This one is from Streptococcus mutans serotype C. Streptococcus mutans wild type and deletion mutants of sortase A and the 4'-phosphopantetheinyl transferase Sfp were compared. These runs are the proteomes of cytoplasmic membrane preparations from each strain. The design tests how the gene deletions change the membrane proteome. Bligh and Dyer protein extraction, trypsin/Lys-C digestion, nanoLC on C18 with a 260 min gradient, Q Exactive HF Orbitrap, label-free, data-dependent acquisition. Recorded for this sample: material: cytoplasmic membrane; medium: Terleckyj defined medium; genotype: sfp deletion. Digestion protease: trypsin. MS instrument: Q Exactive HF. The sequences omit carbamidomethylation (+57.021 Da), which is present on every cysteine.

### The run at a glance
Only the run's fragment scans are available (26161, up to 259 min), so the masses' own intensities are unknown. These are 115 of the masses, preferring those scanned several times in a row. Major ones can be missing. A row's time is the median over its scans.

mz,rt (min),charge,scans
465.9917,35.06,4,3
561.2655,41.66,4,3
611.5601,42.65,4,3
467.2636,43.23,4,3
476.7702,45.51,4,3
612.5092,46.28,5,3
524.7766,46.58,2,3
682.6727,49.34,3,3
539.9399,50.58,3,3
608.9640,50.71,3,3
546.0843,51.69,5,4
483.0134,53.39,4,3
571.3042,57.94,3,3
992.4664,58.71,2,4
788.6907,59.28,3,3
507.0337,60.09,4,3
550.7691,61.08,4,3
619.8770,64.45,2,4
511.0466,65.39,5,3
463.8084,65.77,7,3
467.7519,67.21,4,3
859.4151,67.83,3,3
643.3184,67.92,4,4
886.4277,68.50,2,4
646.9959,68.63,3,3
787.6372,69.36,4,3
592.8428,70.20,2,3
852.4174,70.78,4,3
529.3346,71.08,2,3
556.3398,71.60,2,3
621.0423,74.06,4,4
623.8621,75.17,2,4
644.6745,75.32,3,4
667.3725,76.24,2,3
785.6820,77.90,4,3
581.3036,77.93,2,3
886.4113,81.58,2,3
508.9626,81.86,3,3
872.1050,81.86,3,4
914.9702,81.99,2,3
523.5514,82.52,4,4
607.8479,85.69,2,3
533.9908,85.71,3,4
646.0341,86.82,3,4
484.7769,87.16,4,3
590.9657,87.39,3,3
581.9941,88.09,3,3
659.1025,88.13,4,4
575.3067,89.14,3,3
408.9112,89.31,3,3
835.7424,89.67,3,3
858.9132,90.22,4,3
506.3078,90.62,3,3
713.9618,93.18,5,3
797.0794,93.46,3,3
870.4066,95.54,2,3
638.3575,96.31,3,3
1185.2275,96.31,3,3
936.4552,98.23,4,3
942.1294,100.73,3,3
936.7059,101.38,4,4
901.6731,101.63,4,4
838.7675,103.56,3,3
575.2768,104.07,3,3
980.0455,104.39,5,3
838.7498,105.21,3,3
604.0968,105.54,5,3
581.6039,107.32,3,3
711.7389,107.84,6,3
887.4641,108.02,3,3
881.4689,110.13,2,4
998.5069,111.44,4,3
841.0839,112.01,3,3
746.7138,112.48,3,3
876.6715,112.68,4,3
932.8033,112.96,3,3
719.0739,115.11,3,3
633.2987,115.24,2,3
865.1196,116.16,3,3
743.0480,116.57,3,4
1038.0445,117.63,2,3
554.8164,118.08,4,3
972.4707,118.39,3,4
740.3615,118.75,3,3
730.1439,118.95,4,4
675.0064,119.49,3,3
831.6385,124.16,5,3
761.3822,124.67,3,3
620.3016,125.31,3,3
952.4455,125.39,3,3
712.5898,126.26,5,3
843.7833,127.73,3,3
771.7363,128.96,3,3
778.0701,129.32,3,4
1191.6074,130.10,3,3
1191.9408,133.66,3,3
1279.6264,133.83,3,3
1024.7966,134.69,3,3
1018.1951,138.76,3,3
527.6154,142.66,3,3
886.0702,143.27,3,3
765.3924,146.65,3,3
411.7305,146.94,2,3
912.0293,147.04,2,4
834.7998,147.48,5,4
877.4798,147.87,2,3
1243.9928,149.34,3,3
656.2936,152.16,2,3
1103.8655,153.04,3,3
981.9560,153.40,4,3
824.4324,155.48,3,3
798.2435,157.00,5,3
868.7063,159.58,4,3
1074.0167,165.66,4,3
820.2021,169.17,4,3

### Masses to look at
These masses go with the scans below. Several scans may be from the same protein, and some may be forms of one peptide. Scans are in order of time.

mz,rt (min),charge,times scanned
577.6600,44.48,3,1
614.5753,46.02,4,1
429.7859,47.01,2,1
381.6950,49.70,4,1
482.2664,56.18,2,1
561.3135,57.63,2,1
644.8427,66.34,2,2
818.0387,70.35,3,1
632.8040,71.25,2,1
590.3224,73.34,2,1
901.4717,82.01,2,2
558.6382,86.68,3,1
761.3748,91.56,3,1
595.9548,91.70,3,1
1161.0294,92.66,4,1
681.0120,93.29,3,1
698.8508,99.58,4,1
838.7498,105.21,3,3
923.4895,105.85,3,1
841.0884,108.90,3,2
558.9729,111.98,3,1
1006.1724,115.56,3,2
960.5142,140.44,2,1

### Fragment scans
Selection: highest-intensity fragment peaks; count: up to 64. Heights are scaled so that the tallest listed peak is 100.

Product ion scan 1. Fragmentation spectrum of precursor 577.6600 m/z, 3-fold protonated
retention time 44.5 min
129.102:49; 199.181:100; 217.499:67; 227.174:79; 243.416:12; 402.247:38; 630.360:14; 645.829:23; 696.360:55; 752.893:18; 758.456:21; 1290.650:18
Possible identities:
#1 ILITSGGTTEKIDQVR [0.90]
Source protein: Flavoprotein involved in panthothenate metabolism (SMU_1074, Q8DU74)
Ion assignments: 199.181 -> a2, 227.174 -> b2, 402.247 -> y3, 630.360 -> y5, 645.829 -> y12 2+, 696.360 -> y13 2+, 752.893 -> y14 2+, 758.456 -> y6, 1290.650 -> y12

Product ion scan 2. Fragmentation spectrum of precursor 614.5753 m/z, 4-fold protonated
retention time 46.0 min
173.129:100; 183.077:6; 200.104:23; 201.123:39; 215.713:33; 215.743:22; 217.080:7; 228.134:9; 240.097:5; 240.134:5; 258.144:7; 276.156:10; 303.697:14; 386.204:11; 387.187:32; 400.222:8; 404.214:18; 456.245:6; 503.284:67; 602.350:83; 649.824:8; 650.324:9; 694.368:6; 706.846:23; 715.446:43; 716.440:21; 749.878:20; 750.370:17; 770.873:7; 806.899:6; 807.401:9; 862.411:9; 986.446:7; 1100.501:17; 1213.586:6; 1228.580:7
Possible identities:
#1 TVAQIEKERDEAQNQLVVQEK [0.99]
Source protein: Serine/threonine-protein kinase MRCK beta (SMU_1158c, Q8DU01)
Ion assignments: 173.129 -> a2, 200.104 -> internal AQ, 201.123 -> b2, 228.134 -> internal VQ, 258.144 -> y2-H2O, 276.156 -> y2, 386.204 -> y3-H2O, 387.187 -> y3-NH3, 400.222 -> b4, 404.214 -> y3, 456.245 -> internal VVQE, 503.284 -> y4, 602.350 -> y5, 650.324 -> b11 2+, 749.878 -> b13 2+, 806.899 -> b14 2+, 807.401 -> b14 2+ 13C, 862.411 -> b15-NH3 2+

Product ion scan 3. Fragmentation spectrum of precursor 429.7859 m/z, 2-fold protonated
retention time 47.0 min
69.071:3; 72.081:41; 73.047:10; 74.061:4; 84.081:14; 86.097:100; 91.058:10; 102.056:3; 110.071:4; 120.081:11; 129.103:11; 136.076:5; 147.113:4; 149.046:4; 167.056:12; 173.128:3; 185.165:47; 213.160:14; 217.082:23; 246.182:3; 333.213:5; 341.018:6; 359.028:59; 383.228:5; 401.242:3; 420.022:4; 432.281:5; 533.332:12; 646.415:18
Possible identities:
#1 IVLTVSVK [0.99]
Source protein: DUF4352 domain-containing protein (IGS65_002085, A0AAX1K3J3)
Ion assignments: 72.081 -> imm V, 74.061 -> imm T, 84.081 -> imm K-NH3, 86.097 -> imm L/I, 129.103 -> y1-H2O, 147.113 -> y1, 185.165 -> a2, 213.160 -> b2, 246.182 -> y2, 333.213 -> y3, 401.242 -> internal LTVS, 432.281 -> y4, 533.332 -> y5, 646.415 -> y6

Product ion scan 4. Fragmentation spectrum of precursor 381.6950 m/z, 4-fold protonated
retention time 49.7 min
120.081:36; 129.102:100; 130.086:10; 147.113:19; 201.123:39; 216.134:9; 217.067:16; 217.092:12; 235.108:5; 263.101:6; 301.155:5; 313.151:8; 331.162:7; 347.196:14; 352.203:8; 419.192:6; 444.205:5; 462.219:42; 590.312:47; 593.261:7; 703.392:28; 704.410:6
Possible identities:
#1 SKDFDDIIKDAEK [0.99]
Source protein: Phosphoserine aminotransferase (serC, Q8DSV3)
Ion assignments: 120.081 -> imm F, 129.102 -> y1-H2O, 130.086 -> y1-NH3, 147.113 -> y1, 216.134 -> b2, 235.108 -> internal DF-CO, 263.101 -> internal DF, 313.151 -> b3-H2O, 331.162 -> b3, 347.196 -> y3, 352.203 -> y6 2+, 444.205 -> y4-H2O, 462.219 -> y4, 590.312 -> y5, 593.261 -> b5, 703.392 -> y6

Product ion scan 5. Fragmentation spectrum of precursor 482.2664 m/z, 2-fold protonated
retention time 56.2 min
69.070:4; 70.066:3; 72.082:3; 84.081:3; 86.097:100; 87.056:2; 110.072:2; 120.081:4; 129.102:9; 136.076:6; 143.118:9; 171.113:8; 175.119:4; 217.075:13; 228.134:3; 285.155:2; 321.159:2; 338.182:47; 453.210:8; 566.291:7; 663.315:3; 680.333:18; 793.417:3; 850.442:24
Possible identities:
#1 IGLNIDYR [0.99]
Source protein: Tributyrin esterase (SMU_1443c, Q8DTB4)
Ion assignments: 86.097 -> imm L/I, 87.056 -> imm N, 136.076 -> imm Y, 143.118 -> a2, 171.113 -> b2, 175.119 -> y1, 228.134 -> internal LN, 285.155 -> internal GLN, 321.159 -> y2-NH3, 338.182 -> y2, 453.210 -> y3, 566.291 -> y4, 663.315 -> y5-NH3, 680.333 -> y5, 793.417 -> y6, 850.442 -> y7

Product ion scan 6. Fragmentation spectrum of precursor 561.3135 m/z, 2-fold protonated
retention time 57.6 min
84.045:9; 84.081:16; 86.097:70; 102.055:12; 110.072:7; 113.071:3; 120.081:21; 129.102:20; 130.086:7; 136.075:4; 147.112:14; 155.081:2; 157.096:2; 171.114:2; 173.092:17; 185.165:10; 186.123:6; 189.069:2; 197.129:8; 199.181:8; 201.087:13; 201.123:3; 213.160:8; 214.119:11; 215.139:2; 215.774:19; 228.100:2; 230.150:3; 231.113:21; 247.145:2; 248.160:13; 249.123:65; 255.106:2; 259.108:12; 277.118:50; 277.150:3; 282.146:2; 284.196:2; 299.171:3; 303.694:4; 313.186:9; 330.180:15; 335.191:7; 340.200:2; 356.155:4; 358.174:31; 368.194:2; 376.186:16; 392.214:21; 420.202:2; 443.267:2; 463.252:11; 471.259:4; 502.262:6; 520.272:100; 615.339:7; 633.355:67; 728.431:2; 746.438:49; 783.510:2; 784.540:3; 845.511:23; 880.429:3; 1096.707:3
Possible identities:
#1 EFVLIGAGSTK [0.99]
Source protein: ABC transporter permease (IGS65_006540, A0AAX1K0T4)
Ion assignments: 84.045 -> imm E-H2O, 84.081 -> imm K-NH3, 86.097 -> imm L/I, 102.055 -> a1, 120.081 -> imm F, 129.102 -> y1-H2O, 130.086 -> y1-NH3, 147.112 -> y1, 171.114 -> internal IG, 185.165 -> internal VL-CO, 213.160 -> internal VL, 230.150 -> y2-H2O, 247.145 -> internal FV, 248.160 -> y2, 249.123 -> a2, 259.108 -> b2-H2O, 277.118 -> b2, 284.196 -> internal LIG, 299.171 -> internal IGAG, 335.191 -> y3, 358.174 -> b3-H2O, 376.186 -> b3, 392.214 -> y4, 463.252 -> y5, 471.259 -> b4-H2O, 502.262 -> y6-H2O, 520.272 -> y6, 615.339 -> y7-H2O, 633.355 -> y7, 728.431 -> y8-H2O, 746.438 -> y8, 845.511 -> y9

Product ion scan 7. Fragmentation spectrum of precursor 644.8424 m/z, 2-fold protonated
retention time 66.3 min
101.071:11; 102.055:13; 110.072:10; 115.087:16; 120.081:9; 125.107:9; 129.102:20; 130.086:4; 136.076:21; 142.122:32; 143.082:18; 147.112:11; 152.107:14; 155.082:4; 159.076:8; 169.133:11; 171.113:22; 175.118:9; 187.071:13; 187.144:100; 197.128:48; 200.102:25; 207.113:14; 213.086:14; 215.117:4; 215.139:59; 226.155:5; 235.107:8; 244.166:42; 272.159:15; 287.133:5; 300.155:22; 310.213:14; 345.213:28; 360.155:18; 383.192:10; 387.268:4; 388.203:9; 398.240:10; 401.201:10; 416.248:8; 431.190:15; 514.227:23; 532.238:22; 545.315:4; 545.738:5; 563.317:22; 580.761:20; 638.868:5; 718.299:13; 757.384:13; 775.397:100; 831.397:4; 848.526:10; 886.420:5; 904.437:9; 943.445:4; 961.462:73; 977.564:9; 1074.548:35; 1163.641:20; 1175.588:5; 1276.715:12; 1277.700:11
Possible identities:
#1 LTLGEPDFATPK [0.99]
Source protein: Aminotransferase (IGS65_007805, A0AAX1K1Z3)
Ion assignments: 102.055 -> imm E, 120.081 -> imm F, 129.102 -> y1-H2O, 130.086 -> y1-NH3, 147.112 -> y1, 159.076 -> internal GE-CO, 171.113 -> internal LG, 187.071 -> internal GE, 187.144 -> a2, 197.128 -> b2-H2O, 213.086 -> internal PD, 215.139 -> b2, 226.155 -> y2-H2O, 244.166 -> y2, 272.159 -> internal TLG, 300.155 -> internal LGE, 310.213 -> b3-H2O, 345.213 -> y3, 360.155 -> internal PDF, 388.203 -> y7 2+, 398.240 -> y4-H2O, 401.201 -> internal TLGE, 416.248 -> y4, 431.190 -> internal PDFA, 532.238 -> internal PDFAT, 545.315 -> y5-H2O, 563.317 -> y5, 757.384 -> y7-H2O, 775.397 -> y7, 886.420 -> y8-H2O, 904.437 -> y8, 943.445 -> y9-H2O, 961.462 -> y9, 1074.548 -> y10, 1175.588 -> y11

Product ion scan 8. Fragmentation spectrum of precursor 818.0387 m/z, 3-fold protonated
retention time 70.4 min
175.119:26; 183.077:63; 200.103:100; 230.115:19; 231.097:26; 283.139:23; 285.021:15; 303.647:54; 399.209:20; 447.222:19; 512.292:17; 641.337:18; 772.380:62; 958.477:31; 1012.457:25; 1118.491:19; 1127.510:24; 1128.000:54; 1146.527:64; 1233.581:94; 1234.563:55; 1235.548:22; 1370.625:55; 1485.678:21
Possible identities:
#1 AQTEFLDYNHSGMSVMELSHR [0.99]
Source protein: Phosphoserine aminotransferase (serC, Q8DSV3)
Ion assignments: 175.119 -> y1, 183.077 -> b2-NH3, 200.103 -> b2, 230.115 -> internal QT, 231.097 -> internal TE, 283.139 -> b3-H2O, 399.209 -> y3, 512.292 -> y4, 641.337 -> y5, 772.380 -> y6, 958.477 -> y8, 1118.491 -> y19-NH3 2+, 1146.527 -> y10, 1233.581 -> y11, 1370.625 -> y12

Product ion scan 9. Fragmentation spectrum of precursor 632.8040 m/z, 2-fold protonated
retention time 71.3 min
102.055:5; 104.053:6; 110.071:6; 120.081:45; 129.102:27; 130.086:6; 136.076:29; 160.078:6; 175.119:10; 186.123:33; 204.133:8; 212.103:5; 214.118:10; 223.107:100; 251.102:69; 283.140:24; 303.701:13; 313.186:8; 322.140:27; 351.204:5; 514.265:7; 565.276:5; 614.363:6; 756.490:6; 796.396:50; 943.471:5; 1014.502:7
Possible identities:
#1 SYAFPNAYFGK [0.99]
Source protein: Serine/threonine-protein kinase MRCK beta (SMU_1158c, Q8DU01)
Ion assignments: 120.081 -> imm F, 129.102 -> y1-H2O, 130.086 -> y1-NH3, 136.076 -> imm Y, 186.123 -> y2-H2O, 204.133 -> y2, 212.103 -> internal PN, 223.107 -> a2, 251.102 -> b2, 283.140 -> internal PNA, 322.140 -> b3, 351.204 -> y3, 514.265 -> y4, 796.396 -> y7, 943.471 -> y8, 1014.502 -> y9

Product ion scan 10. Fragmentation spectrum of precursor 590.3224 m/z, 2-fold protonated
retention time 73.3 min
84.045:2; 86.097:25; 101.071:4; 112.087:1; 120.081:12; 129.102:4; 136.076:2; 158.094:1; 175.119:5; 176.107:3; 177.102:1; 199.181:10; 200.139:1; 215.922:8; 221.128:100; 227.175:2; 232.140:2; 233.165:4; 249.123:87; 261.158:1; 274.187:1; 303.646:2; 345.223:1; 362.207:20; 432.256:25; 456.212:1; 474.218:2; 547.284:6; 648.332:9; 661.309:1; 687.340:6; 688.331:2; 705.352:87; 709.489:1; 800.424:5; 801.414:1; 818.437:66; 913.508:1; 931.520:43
Possible identities:
#1 TFLLGTDSLGR [0.99]
Source protein: ABC transporter permease (IGS65_006540, A0AAX1K0T4)
Ion assignments: 86.097 -> imm L/I, 112.087 -> imm R-NH3, 120.081 -> imm F, 158.094 -> y1-NH3, 175.119 -> y1, 199.181 -> internal LL-CO, 221.128 -> a2, 227.175 -> internal LL, 232.140 -> y2, 233.165 -> internal FL-CO, 249.123 -> b2, 261.158 -> internal FL, 345.223 -> y3, 362.207 -> b3, 432.256 -> y4, 547.284 -> y5, 648.332 -> y6, 687.340 -> y7-H2O, 688.331 -> y7-NH3, 705.352 -> y7, 800.424 -> y8-H2O, 801.414 -> y8-NH3, 818.437 -> y8, 913.508 -> y9-H2O, 931.520 -> y9

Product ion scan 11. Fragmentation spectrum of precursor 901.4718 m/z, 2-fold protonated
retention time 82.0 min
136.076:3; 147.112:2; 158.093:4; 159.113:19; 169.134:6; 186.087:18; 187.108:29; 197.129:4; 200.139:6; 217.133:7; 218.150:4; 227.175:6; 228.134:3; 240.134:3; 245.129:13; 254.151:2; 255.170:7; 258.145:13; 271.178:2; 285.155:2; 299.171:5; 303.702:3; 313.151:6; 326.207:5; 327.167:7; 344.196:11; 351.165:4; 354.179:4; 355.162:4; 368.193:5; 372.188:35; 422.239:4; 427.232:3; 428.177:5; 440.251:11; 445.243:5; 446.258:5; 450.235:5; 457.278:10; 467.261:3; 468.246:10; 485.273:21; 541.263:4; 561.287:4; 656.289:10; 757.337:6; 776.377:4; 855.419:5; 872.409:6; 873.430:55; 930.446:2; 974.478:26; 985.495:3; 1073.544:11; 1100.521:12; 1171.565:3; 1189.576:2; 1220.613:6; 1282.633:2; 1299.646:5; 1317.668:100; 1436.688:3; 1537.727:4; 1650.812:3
Possible identities:
#1 SVANIPFVTPSQDLDAK [0.99]
Source protein: Phosphoserine aminotransferase (serC, Q8DSV3)
Ion assignments: 147.112 -> y1, 158.093 -> internal AN-CO, 159.113 -> a2, 186.087 -> internal AN, 187.108 -> b2, 200.139 -> y2-H2O, 217.133 -> internal PF-CO, 218.150 -> y2, 228.134 -> internal NI, 240.134 -> b3-H2O, 245.129 -> internal PF, 258.145 -> b3, 285.155 -> internal VAN, 299.171 -> internal ANI, 313.151 -> internal PSQ, 344.196 -> internal PFV, 354.179 -> b4-H2O, 355.162 -> b4-NH3, 372.188 -> b4, 428.177 -> internal PSQD, 445.243 -> internal PFVT, 446.258 -> y4, 457.278 -> a5, 467.261 -> b5-H2O, 468.246 -> b5-NH3, 485.273 -> b5, 541.263 -> internal PSQDL, 561.287 -> y5, 656.289 -> internal PSQDLD, 776.377 -> y7, 855.419 -> y8-H2O, 873.430 -> y8, 974.478 -> y9, 1073.544 -> y10, 1220.613 -> y11, 1299.646 -> y12-H2O, 1317.668 -> y12

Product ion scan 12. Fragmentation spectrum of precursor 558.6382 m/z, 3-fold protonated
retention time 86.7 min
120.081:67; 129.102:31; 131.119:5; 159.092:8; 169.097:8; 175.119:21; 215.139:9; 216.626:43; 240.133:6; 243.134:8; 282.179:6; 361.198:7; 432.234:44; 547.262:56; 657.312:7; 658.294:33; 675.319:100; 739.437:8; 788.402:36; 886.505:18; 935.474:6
Possible identities:
#1 IEKPALSFLQDAWR [0.99]
Source protein: ABC transporter permease (IGS65_006540, A0AAX1K0T4)
Ion assignments: 120.081 -> imm F, 159.092 -> imm W, 169.097 -> internal PA, 175.119 -> y1, 215.139 -> a2, 243.134 -> b2, 282.179 -> internal PAL, 361.198 -> y2, 432.234 -> y3, 547.262 -> y4, 657.312 -> y5-H2O, 658.294 -> y5-NH3, 675.319 -> y5, 739.437 -> b7, 788.402 -> y6, 886.505 -> b8, 935.474 -> y7

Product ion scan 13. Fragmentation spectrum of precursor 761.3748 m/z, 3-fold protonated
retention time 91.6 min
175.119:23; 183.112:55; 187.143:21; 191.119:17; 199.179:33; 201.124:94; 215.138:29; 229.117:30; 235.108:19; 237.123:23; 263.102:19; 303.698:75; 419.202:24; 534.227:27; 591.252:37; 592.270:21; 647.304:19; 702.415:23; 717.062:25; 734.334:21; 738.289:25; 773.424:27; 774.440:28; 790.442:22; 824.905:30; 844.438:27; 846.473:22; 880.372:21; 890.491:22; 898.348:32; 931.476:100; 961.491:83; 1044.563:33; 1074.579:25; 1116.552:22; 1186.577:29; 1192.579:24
Possible identities: unknown

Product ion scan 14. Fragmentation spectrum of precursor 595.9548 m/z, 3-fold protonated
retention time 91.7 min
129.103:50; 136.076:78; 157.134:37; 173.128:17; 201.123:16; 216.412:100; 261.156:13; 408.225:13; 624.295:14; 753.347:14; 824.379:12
Possible identities:
#1 AIGESLEVYAESEFNK [0.90]
Source protein: Serine/threonine-protein kinase MRCK beta (SMU_1158c, Q8DU01)
Ion assignments: 129.103 -> y1-H2O, 136.076 -> imm Y, 157.134 -> a2, 173.128 -> internal SL-CO, 201.123 -> internal SL, 261.156 -> y2, 408.225 -> y3, 624.295 -> y5, 753.347 -> y6, 824.379 -> y7

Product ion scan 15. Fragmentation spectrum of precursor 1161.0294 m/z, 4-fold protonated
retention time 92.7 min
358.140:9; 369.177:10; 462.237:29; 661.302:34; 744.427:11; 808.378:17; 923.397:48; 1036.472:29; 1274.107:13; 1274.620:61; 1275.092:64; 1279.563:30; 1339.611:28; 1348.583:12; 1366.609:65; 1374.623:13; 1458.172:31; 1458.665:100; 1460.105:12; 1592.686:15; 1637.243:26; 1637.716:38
Possible identities: no confident match

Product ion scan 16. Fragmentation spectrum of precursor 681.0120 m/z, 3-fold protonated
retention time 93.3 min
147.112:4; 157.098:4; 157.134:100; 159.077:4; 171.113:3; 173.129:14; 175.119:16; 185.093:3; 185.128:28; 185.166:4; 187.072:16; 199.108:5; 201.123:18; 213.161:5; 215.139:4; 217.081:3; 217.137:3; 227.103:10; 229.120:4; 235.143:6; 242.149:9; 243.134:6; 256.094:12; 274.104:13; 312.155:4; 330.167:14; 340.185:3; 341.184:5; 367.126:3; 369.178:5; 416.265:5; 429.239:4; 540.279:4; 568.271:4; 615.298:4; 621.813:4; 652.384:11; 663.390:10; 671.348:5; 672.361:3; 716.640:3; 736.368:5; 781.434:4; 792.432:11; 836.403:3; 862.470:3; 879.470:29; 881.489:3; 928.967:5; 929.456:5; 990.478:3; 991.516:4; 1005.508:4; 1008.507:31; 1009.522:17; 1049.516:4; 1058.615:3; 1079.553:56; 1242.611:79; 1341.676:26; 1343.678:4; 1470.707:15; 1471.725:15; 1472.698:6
Compared with scan 14, this peptide measures about 255.17 Da heavier. Moved by the same mass: scan 14's y3 to 663.390 (y5 here), y5 to 879.470 (y7 here), y6 to 1008.507 (y8 here), y7 to 1079.553 (y9 here).
Possible identities:
#1 AIGESLEVYAESEFNKVR [0.99]
Source protein: Serine/threonine-protein kinase MRCK beta (SMU_1158c, Q8DU01)
Ion assignments: 157.134 -> a2, 159.077 -> internal GE-CO, 171.113 -> internal IG, 173.129 -> internal SL-CO, 175.119 -> y1, 185.128 -> b2, 187.072 -> internal GE, 201.123 -> internal SL, 215.139 -> internal LE-CO, 217.081 -> internal ES, 229.120 -> internal EV, 242.149 -> b3, 243.134 -> internal LE, 256.094 -> internal GES-H2O, 274.104 -> internal GES, 312.155 -> internal ESL-H2O, 330.167 -> internal ESL, 540.279 -> y9 2+, 621.813 -> y10 2+, 663.390 -> y5, 671.348 -> y11 2+, 792.432 -> y6, 879.470 -> y7, 928.967 -> y16 2+, 1008.507 -> y8, 1079.553 -> y9, 1242.611 -> y10, 1341.676 -> y11, 1470.707 -> y12

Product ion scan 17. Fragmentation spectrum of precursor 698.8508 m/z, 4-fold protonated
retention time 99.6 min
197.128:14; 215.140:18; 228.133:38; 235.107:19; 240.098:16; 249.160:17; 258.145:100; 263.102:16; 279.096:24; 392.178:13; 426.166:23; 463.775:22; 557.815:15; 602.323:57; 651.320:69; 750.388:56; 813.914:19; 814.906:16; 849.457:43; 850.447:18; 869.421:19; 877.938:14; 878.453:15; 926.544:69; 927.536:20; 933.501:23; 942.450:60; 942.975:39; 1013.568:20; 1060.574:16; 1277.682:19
Possible identities:
#1 SGLLYDFIEQSDFYTSPVKSPKDR [0.90]
Source protein: Phosphoserine aminotransferase (serC, Q8DSV3)
Ion assignments: 197.128 -> internal PV, 235.107 -> internal DF-CO, 258.145 -> b3, 263.102 -> internal DF, 279.096 -> internal YD, 426.166 -> internal YDF, 463.775 -> y8 2+, 557.815 -> y10 2+, 602.323 -> y5, 813.914 -> y14 2+, 869.421 -> y15-NH3 2+, 877.938 -> y15 2+, 926.544 -> y8, 942.450 -> y16 2+, 1013.568 -> y9, 1277.682 -> y11
Apparently also in the isolation window: GAVATLLVQQGTLHVQDPIVVGNTFGR/4 at m/z 698.38, with 228.133 -> b3, 651.320 -> y6, 750.388 -> y7, 849.457 -> y8

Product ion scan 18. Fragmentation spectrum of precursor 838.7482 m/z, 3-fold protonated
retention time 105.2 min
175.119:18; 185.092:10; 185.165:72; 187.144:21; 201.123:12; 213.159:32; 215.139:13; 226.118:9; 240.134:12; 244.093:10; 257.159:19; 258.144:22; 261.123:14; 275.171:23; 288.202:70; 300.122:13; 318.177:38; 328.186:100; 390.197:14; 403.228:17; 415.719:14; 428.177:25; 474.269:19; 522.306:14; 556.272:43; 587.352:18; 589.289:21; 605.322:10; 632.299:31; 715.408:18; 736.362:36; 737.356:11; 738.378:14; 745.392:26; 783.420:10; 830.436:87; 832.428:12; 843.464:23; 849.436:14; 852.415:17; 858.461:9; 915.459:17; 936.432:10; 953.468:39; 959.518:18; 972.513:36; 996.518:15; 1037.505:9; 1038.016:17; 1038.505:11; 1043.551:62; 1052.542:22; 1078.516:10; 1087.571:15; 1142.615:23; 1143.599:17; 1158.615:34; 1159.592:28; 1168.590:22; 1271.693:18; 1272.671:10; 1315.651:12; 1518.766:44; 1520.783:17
Possible identities:
#1 NGQGADAMLESPSLVAEQQLADLR at M+1 [0.90]
Source protein: a variant or close relative of Aspartate--tRNA(Asp/Asn) ligase (aspS1, Q8DSG3)
Ion assignments: 175.119 -> y1, 288.202 -> y2, 403.228 -> y3, 474.269 -> y4, 587.352 -> y5, 715.408 -> y6, 843.464 -> y7, 972.513 -> y8, 1043.551 -> y9, 1142.615 -> y10
Apparently also in the isolation window: LGDRVQLVGDDFFVTNTDYLAR/3 at m/z 838.76, with 522.306 -> y4, 738.378 -> y6, 852.415 -> y7, 953.468 -> y8, 1052.542 -> y9, 1168.590 -> b11

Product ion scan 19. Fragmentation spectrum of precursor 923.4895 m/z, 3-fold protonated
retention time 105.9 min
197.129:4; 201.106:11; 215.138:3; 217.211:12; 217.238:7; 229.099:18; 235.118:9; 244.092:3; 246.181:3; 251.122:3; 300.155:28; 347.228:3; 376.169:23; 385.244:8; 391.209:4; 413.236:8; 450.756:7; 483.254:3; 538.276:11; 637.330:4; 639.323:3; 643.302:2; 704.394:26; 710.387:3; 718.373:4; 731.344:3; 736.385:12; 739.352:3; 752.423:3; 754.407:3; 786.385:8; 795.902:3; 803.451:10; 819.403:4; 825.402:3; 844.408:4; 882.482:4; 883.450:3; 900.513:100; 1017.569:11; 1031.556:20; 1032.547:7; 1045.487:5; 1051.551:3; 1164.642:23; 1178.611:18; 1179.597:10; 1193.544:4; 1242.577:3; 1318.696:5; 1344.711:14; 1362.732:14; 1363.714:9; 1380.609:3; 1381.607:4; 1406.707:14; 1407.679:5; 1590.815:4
Possible identities:
#1 LGEIITPHGVFPTPMFMPVGTQATVK [0.90]
Source protein: Queuine tRNA-ribosyltransferase (tgt, Q8DVZ3)
Ion assignments: 197.129 -> internal PV, 201.106 -> internal PM-CO, 215.138 -> internal IT, 229.099 -> internal PM, 235.118 -> internal PH, 246.181 -> y2, 300.155 -> b3, 347.228 -> y3, 376.169 -> internal PMF, 385.244 -> a4, 391.209 -> internal PHGV, 413.236 -> b4, 450.756 -> y9 2+, 483.254 -> internal PVGTQ, 538.276 -> internal PHGVF, 704.394 -> y7, 803.451 -> y8, 900.513 -> y9, 1017.569 -> b10, 1031.556 -> y10, 1164.642 -> b11, 1178.611 -> y11, 1344.711 -> b13-H2O, 1362.732 -> b13, 1406.707 -> y13, 1590.815 -> b15

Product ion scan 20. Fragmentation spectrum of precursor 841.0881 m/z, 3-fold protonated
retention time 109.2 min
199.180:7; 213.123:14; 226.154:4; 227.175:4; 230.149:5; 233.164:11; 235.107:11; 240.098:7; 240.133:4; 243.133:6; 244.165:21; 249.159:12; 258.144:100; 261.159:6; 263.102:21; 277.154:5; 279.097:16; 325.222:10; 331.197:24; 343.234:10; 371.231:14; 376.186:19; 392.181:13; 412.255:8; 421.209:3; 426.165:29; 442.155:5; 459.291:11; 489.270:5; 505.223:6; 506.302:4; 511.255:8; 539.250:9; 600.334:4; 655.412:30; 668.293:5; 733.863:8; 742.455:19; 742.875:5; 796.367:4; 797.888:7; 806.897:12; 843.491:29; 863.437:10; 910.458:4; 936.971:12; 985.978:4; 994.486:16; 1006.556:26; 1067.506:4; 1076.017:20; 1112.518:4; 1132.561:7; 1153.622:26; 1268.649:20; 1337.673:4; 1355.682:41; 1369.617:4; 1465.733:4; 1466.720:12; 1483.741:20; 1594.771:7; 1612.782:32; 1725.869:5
Against scan 17, the neutral mass is about 271.13 Da lighter. The peaks in common include scan 17's b3. Shifted by that mass, divided by the ion's charge: that scan's y5 to 331.197 (y3 here), y8 to 655.412 (y6 here), y11 to 1006.556 (y9 here), y16 2+ to 806.897 (y14 2+ here).
Possible identities:
#1 SGLLYDFIEQSDFYTSPVKSPK [0.99]
Source protein: Phosphoserine aminotransferase (serC, Q8DSV3)
Ion assignments: 199.180 -> internal LL-CO, 226.154 -> y2-H2O, 227.175 -> internal LL, 230.149 -> y4 2+, 233.164 -> internal FI-CO, 235.107 -> internal DF-CO, 240.133 -> b3-H2O, 243.133 -> internal IE, 244.165 -> y2, 249.159 -> internal LY-CO, 258.144 -> b3, 261.159 -> internal FI, 263.102 -> internal DF, 277.154 -> internal LY, 279.097 -> internal YD, 325.222 -> internal PVK, 331.197 -> y3, 343.234 -> a4, 371.231 -> b4, 376.186 -> internal DFI, 392.181 -> internal LYD, 412.255 -> internal SPVK, 426.165 -> internal YDF, 459.291 -> y4, 539.250 -> internal LYDF, 655.412 -> y6, 733.863 -> y13-NH3 2+, 797.888 -> y14-H2O 2+, 806.897 -> y14 2+, 843.491 -> y8, 863.437 -> y15 2+, 936.971 -> y16 2+, 985.978 -> y17-NH3 2+, 994.486 -> y17 2+, 1006.556 -> y9, 1067.506 -> y18-NH3 2+, 1076.017 -> y18 2+, 1132.561 -> y19 2+, 1153.622 -> y10, 1268.649 -> y11, 1337.673 -> y12-H2O, 1355.682 -> y12, 1465.733 -> y13-H2O, 1466.720 -> y13-NH3, 1483.741 -> y13, 1594.771 -> y14-H2O, 1612.782 -> y14, 1725.869 -> y15

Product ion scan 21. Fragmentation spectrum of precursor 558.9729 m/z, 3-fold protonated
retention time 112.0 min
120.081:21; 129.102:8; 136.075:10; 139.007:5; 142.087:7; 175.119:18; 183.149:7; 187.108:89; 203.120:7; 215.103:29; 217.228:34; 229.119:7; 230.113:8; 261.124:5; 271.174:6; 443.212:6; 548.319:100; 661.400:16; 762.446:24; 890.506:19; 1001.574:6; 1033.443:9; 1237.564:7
Possible identities:
#1 DVLDLTQQTLPYLR [0.99]
Source protein: Sensor protein LytS (lytS, Q8DVB6)
Ion assignments: 136.075 -> imm Y, 175.119 -> y1, 187.108 -> a2, 215.103 -> b2, 229.119 -> internal LD, 230.113 -> internal TQ, 261.124 -> internal PY, 271.174 -> y2-NH3, 443.212 -> b4, 548.319 -> y4, 661.400 -> y5, 762.446 -> y6, 890.506 -> y7

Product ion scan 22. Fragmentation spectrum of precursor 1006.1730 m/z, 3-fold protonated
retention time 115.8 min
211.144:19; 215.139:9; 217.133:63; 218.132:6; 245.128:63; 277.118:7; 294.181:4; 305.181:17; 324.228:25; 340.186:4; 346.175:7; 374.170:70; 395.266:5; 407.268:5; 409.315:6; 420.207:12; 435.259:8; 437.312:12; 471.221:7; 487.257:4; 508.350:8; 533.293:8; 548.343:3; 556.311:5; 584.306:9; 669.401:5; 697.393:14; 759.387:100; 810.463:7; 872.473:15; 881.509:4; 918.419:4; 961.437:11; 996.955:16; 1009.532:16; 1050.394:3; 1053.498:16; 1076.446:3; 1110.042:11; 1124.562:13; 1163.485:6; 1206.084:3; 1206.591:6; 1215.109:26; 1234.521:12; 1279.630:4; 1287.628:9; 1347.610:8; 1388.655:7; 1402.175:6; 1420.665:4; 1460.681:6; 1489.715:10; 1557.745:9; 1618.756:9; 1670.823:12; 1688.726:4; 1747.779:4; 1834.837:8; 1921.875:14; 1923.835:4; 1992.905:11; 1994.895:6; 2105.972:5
Possible identities:
#1 TIPFEPILLASSEETTYDHIPEIDSAK [0.99]
Source protein: Phosphoserine aminotransferase (serC, Q8DSV3)
Ion assignments: 211.144 -> internal IP, 215.139 -> b2, 217.133 -> internal PF-CO, 245.128 -> internal PF, 277.118 -> internal FE, 294.181 -> b3-H2O, 305.181 -> y3, 324.228 -> internal PIL, 340.186 -> internal EPI, 374.170 -> internal PFE, 420.207 -> y4, 437.312 -> internal PILL, 471.221 -> internal PFEP, 487.257 -> internal IPFE, 508.350 -> internal PILLA, 533.293 -> y5, 584.306 -> internal PFEPI, 697.393 -> internal PFEPIL, 759.387 -> y7, 872.473 -> y8, 961.437 -> y17 2+, 996.955 -> y18 2+, 1009.532 -> y9, 1053.498 -> y19 2+, 1110.042 -> y20 2+, 1124.562 -> y10, 1206.591 -> y22-NH3 2+, 1215.109 -> y22 2+, 1279.630 -> y23 2+, 1287.628 -> y11, 1388.655 -> y12, 1489.715 -> y13, 1618.756 -> y14, 1834.837 -> y16, 1921.875 -> y17, 1992.905 -> y18, 2105.972 -> y19

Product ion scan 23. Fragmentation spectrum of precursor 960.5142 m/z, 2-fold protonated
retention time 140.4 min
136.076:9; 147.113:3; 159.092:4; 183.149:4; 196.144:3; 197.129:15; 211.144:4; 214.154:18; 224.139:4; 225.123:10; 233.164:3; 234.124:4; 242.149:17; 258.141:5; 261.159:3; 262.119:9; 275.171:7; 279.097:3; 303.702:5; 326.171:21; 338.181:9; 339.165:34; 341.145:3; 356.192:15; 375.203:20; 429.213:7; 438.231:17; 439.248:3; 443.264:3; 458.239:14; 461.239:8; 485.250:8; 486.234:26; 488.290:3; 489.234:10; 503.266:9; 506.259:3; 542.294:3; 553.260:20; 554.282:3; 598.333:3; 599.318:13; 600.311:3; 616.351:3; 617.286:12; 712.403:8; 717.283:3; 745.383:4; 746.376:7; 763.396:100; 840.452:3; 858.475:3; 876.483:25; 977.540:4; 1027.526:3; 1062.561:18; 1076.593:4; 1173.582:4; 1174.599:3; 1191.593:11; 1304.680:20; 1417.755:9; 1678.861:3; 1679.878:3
Possible identities:
#1 QLNFLLEWLPIDYQK [0.99]
Source protein: Tributyrin esterase (SMU_1443c, Q8DTB4)
Ion assignments: 136.076 -> imm Y, 147.113 -> y1, 159.092 -> imm W, 183.149 -> internal LP-CO, 211.144 -> internal LP, 214.154 -> a2, 224.139 -> b2-H2O, 225.123 -> b2-NH3, 233.164 -> internal FL-CO, 234.124 -> internal NF-CO, 242.149 -> b2, 258.141 -> y2-NH3, 261.159 -> internal FL, 262.119 -> internal NF, 275.171 -> y2, 279.097 -> internal DY, 326.171 -> internal PID, 338.181 -> b3-H2O, 339.165 -> b3-NH3, 356.192 -> b3, 375.203 -> internal LNF, 429.213 -> internal LEW, 438.231 -> y3, 485.250 -> b4-H2O, 486.234 -> b4-NH3, 488.290 -> internal LNFL, 489.234 -> internal PIDY, 503.266 -> b4, 542.294 -> internal LLEW, 553.260 -> y4, 598.333 -> b5-H2O, 599.318 -> b5-NH3, 616.351 -> b5, 712.403 -> b6-NH3, 745.383 -> y6-H2O, 746.376 -> y6-NH3, 763.396 -> y6, 840.452 -> b7-H2O, 858.475 -> b7, 876.483 -> y7, 1027.526 -> b8-NH3, 1062.561 -> y8, 1173.582 -> y9-H2O, 1174.599 -> y9-NH3, 1191.593 -> y9, 1304.680 -> y10, 1417.755 -> y11, 1678.861 -> y13, 1679.878 -> y13 13C

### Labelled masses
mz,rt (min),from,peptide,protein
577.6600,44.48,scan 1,ILITSGGTTEKIDQVR,Flavoprotein involved in panthothenate metabolism (Q8DU74)
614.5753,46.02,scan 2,TVAQIEKERDEAQNQLVVQEK,Serine/threonine-protein kinase MRCK beta (Q8DU01)
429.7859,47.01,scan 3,IVLTVSVK,DUF4352 domain-containing protein (A0AAX1K3J3)
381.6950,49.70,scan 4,SKDFDDIIKDAEK,serC
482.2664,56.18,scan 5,IGLNIDYR,Tributyrin esterase (Q8DTB4)
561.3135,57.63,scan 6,EFVLIGAGSTK,ABC transporter permease (A0AAX1K0T4)
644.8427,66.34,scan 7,LTLGEPDFATPK,Aminotransferase (A0AAX1K1Z3)
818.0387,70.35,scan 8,AQTEFLDYNHSGMSVMELSHR,serC
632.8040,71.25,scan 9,SYAFPNAYFGK,Serine/threonine-protein kinase MRCK beta (Q8DU01)
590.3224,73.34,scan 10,TFLLGTDSLGR,ABC transporter permease (A0AAX1K0T4)
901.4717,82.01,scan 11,SVANIPFVTPSQDLDAK,serC
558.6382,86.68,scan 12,IEKPALSFLQDAWR,ABC transporter permease (A0AAX1K0T4)
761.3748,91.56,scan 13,unlabelled,-
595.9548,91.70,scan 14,AIGESLEVYAESEFNK,Serine/threonine-protein kinase MRCK beta (Q8DU01)
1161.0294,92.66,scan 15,unlabelled,-
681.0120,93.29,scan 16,AIGESLEVYAESEFNKVR,Serine/threonine-protein kinase MRCK beta (Q8DU01)
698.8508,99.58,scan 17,SGLLYDFIEQSDFYTSPVKSPKDR,serC
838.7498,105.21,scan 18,NGQGADAMLESPSLVAEQQLADLR at M+1,a variant or close relative of aspS1
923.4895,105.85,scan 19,LGEIITPHGVFPTPMFMPVGTQATVK,tgt
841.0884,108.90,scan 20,SGLLYDFIEQSDFYTSPVKSPK,serC
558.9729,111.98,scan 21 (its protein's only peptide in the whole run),DVLDLTQQTLPYLR,lytS (rests on one peptide)
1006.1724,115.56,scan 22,TIPFEPILLASSEETTYDHIPEIDSAK,serC
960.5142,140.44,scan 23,QLNFLLEWLPIDYQK,Tributyrin esterase (Q8DTB4)

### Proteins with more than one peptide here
- Scans 2, 9, 14 and 16: 4 peptides of Serine/threonine-protein kinase MRCK beta (SMU_1158c, Q8DU01). These scans cover residues 116-136 and 174-202 of its 418 residues.
- Scans 4, 8, 11, 17, 20 and 22: 6 peptides of Phosphoserine aminotransferase (serC, Q8DSV3). These scans cover residues 21-54, 114-140 and 273-313 of its 363 residues.
- Scans 5 and 23: 2 peptides of Tributyrin esterase (SMU_1443c, Q8DTB4). These scans cover residues 223-230 and 244-258 of its 263 residues.
- Scans 6, 10 and 12: 3 peptides of ABC transporter permease (IGS65_006540, A0AAX1K0T4). These scans cover residues 7-17, 22-35 and 120-130 of its 343 residues.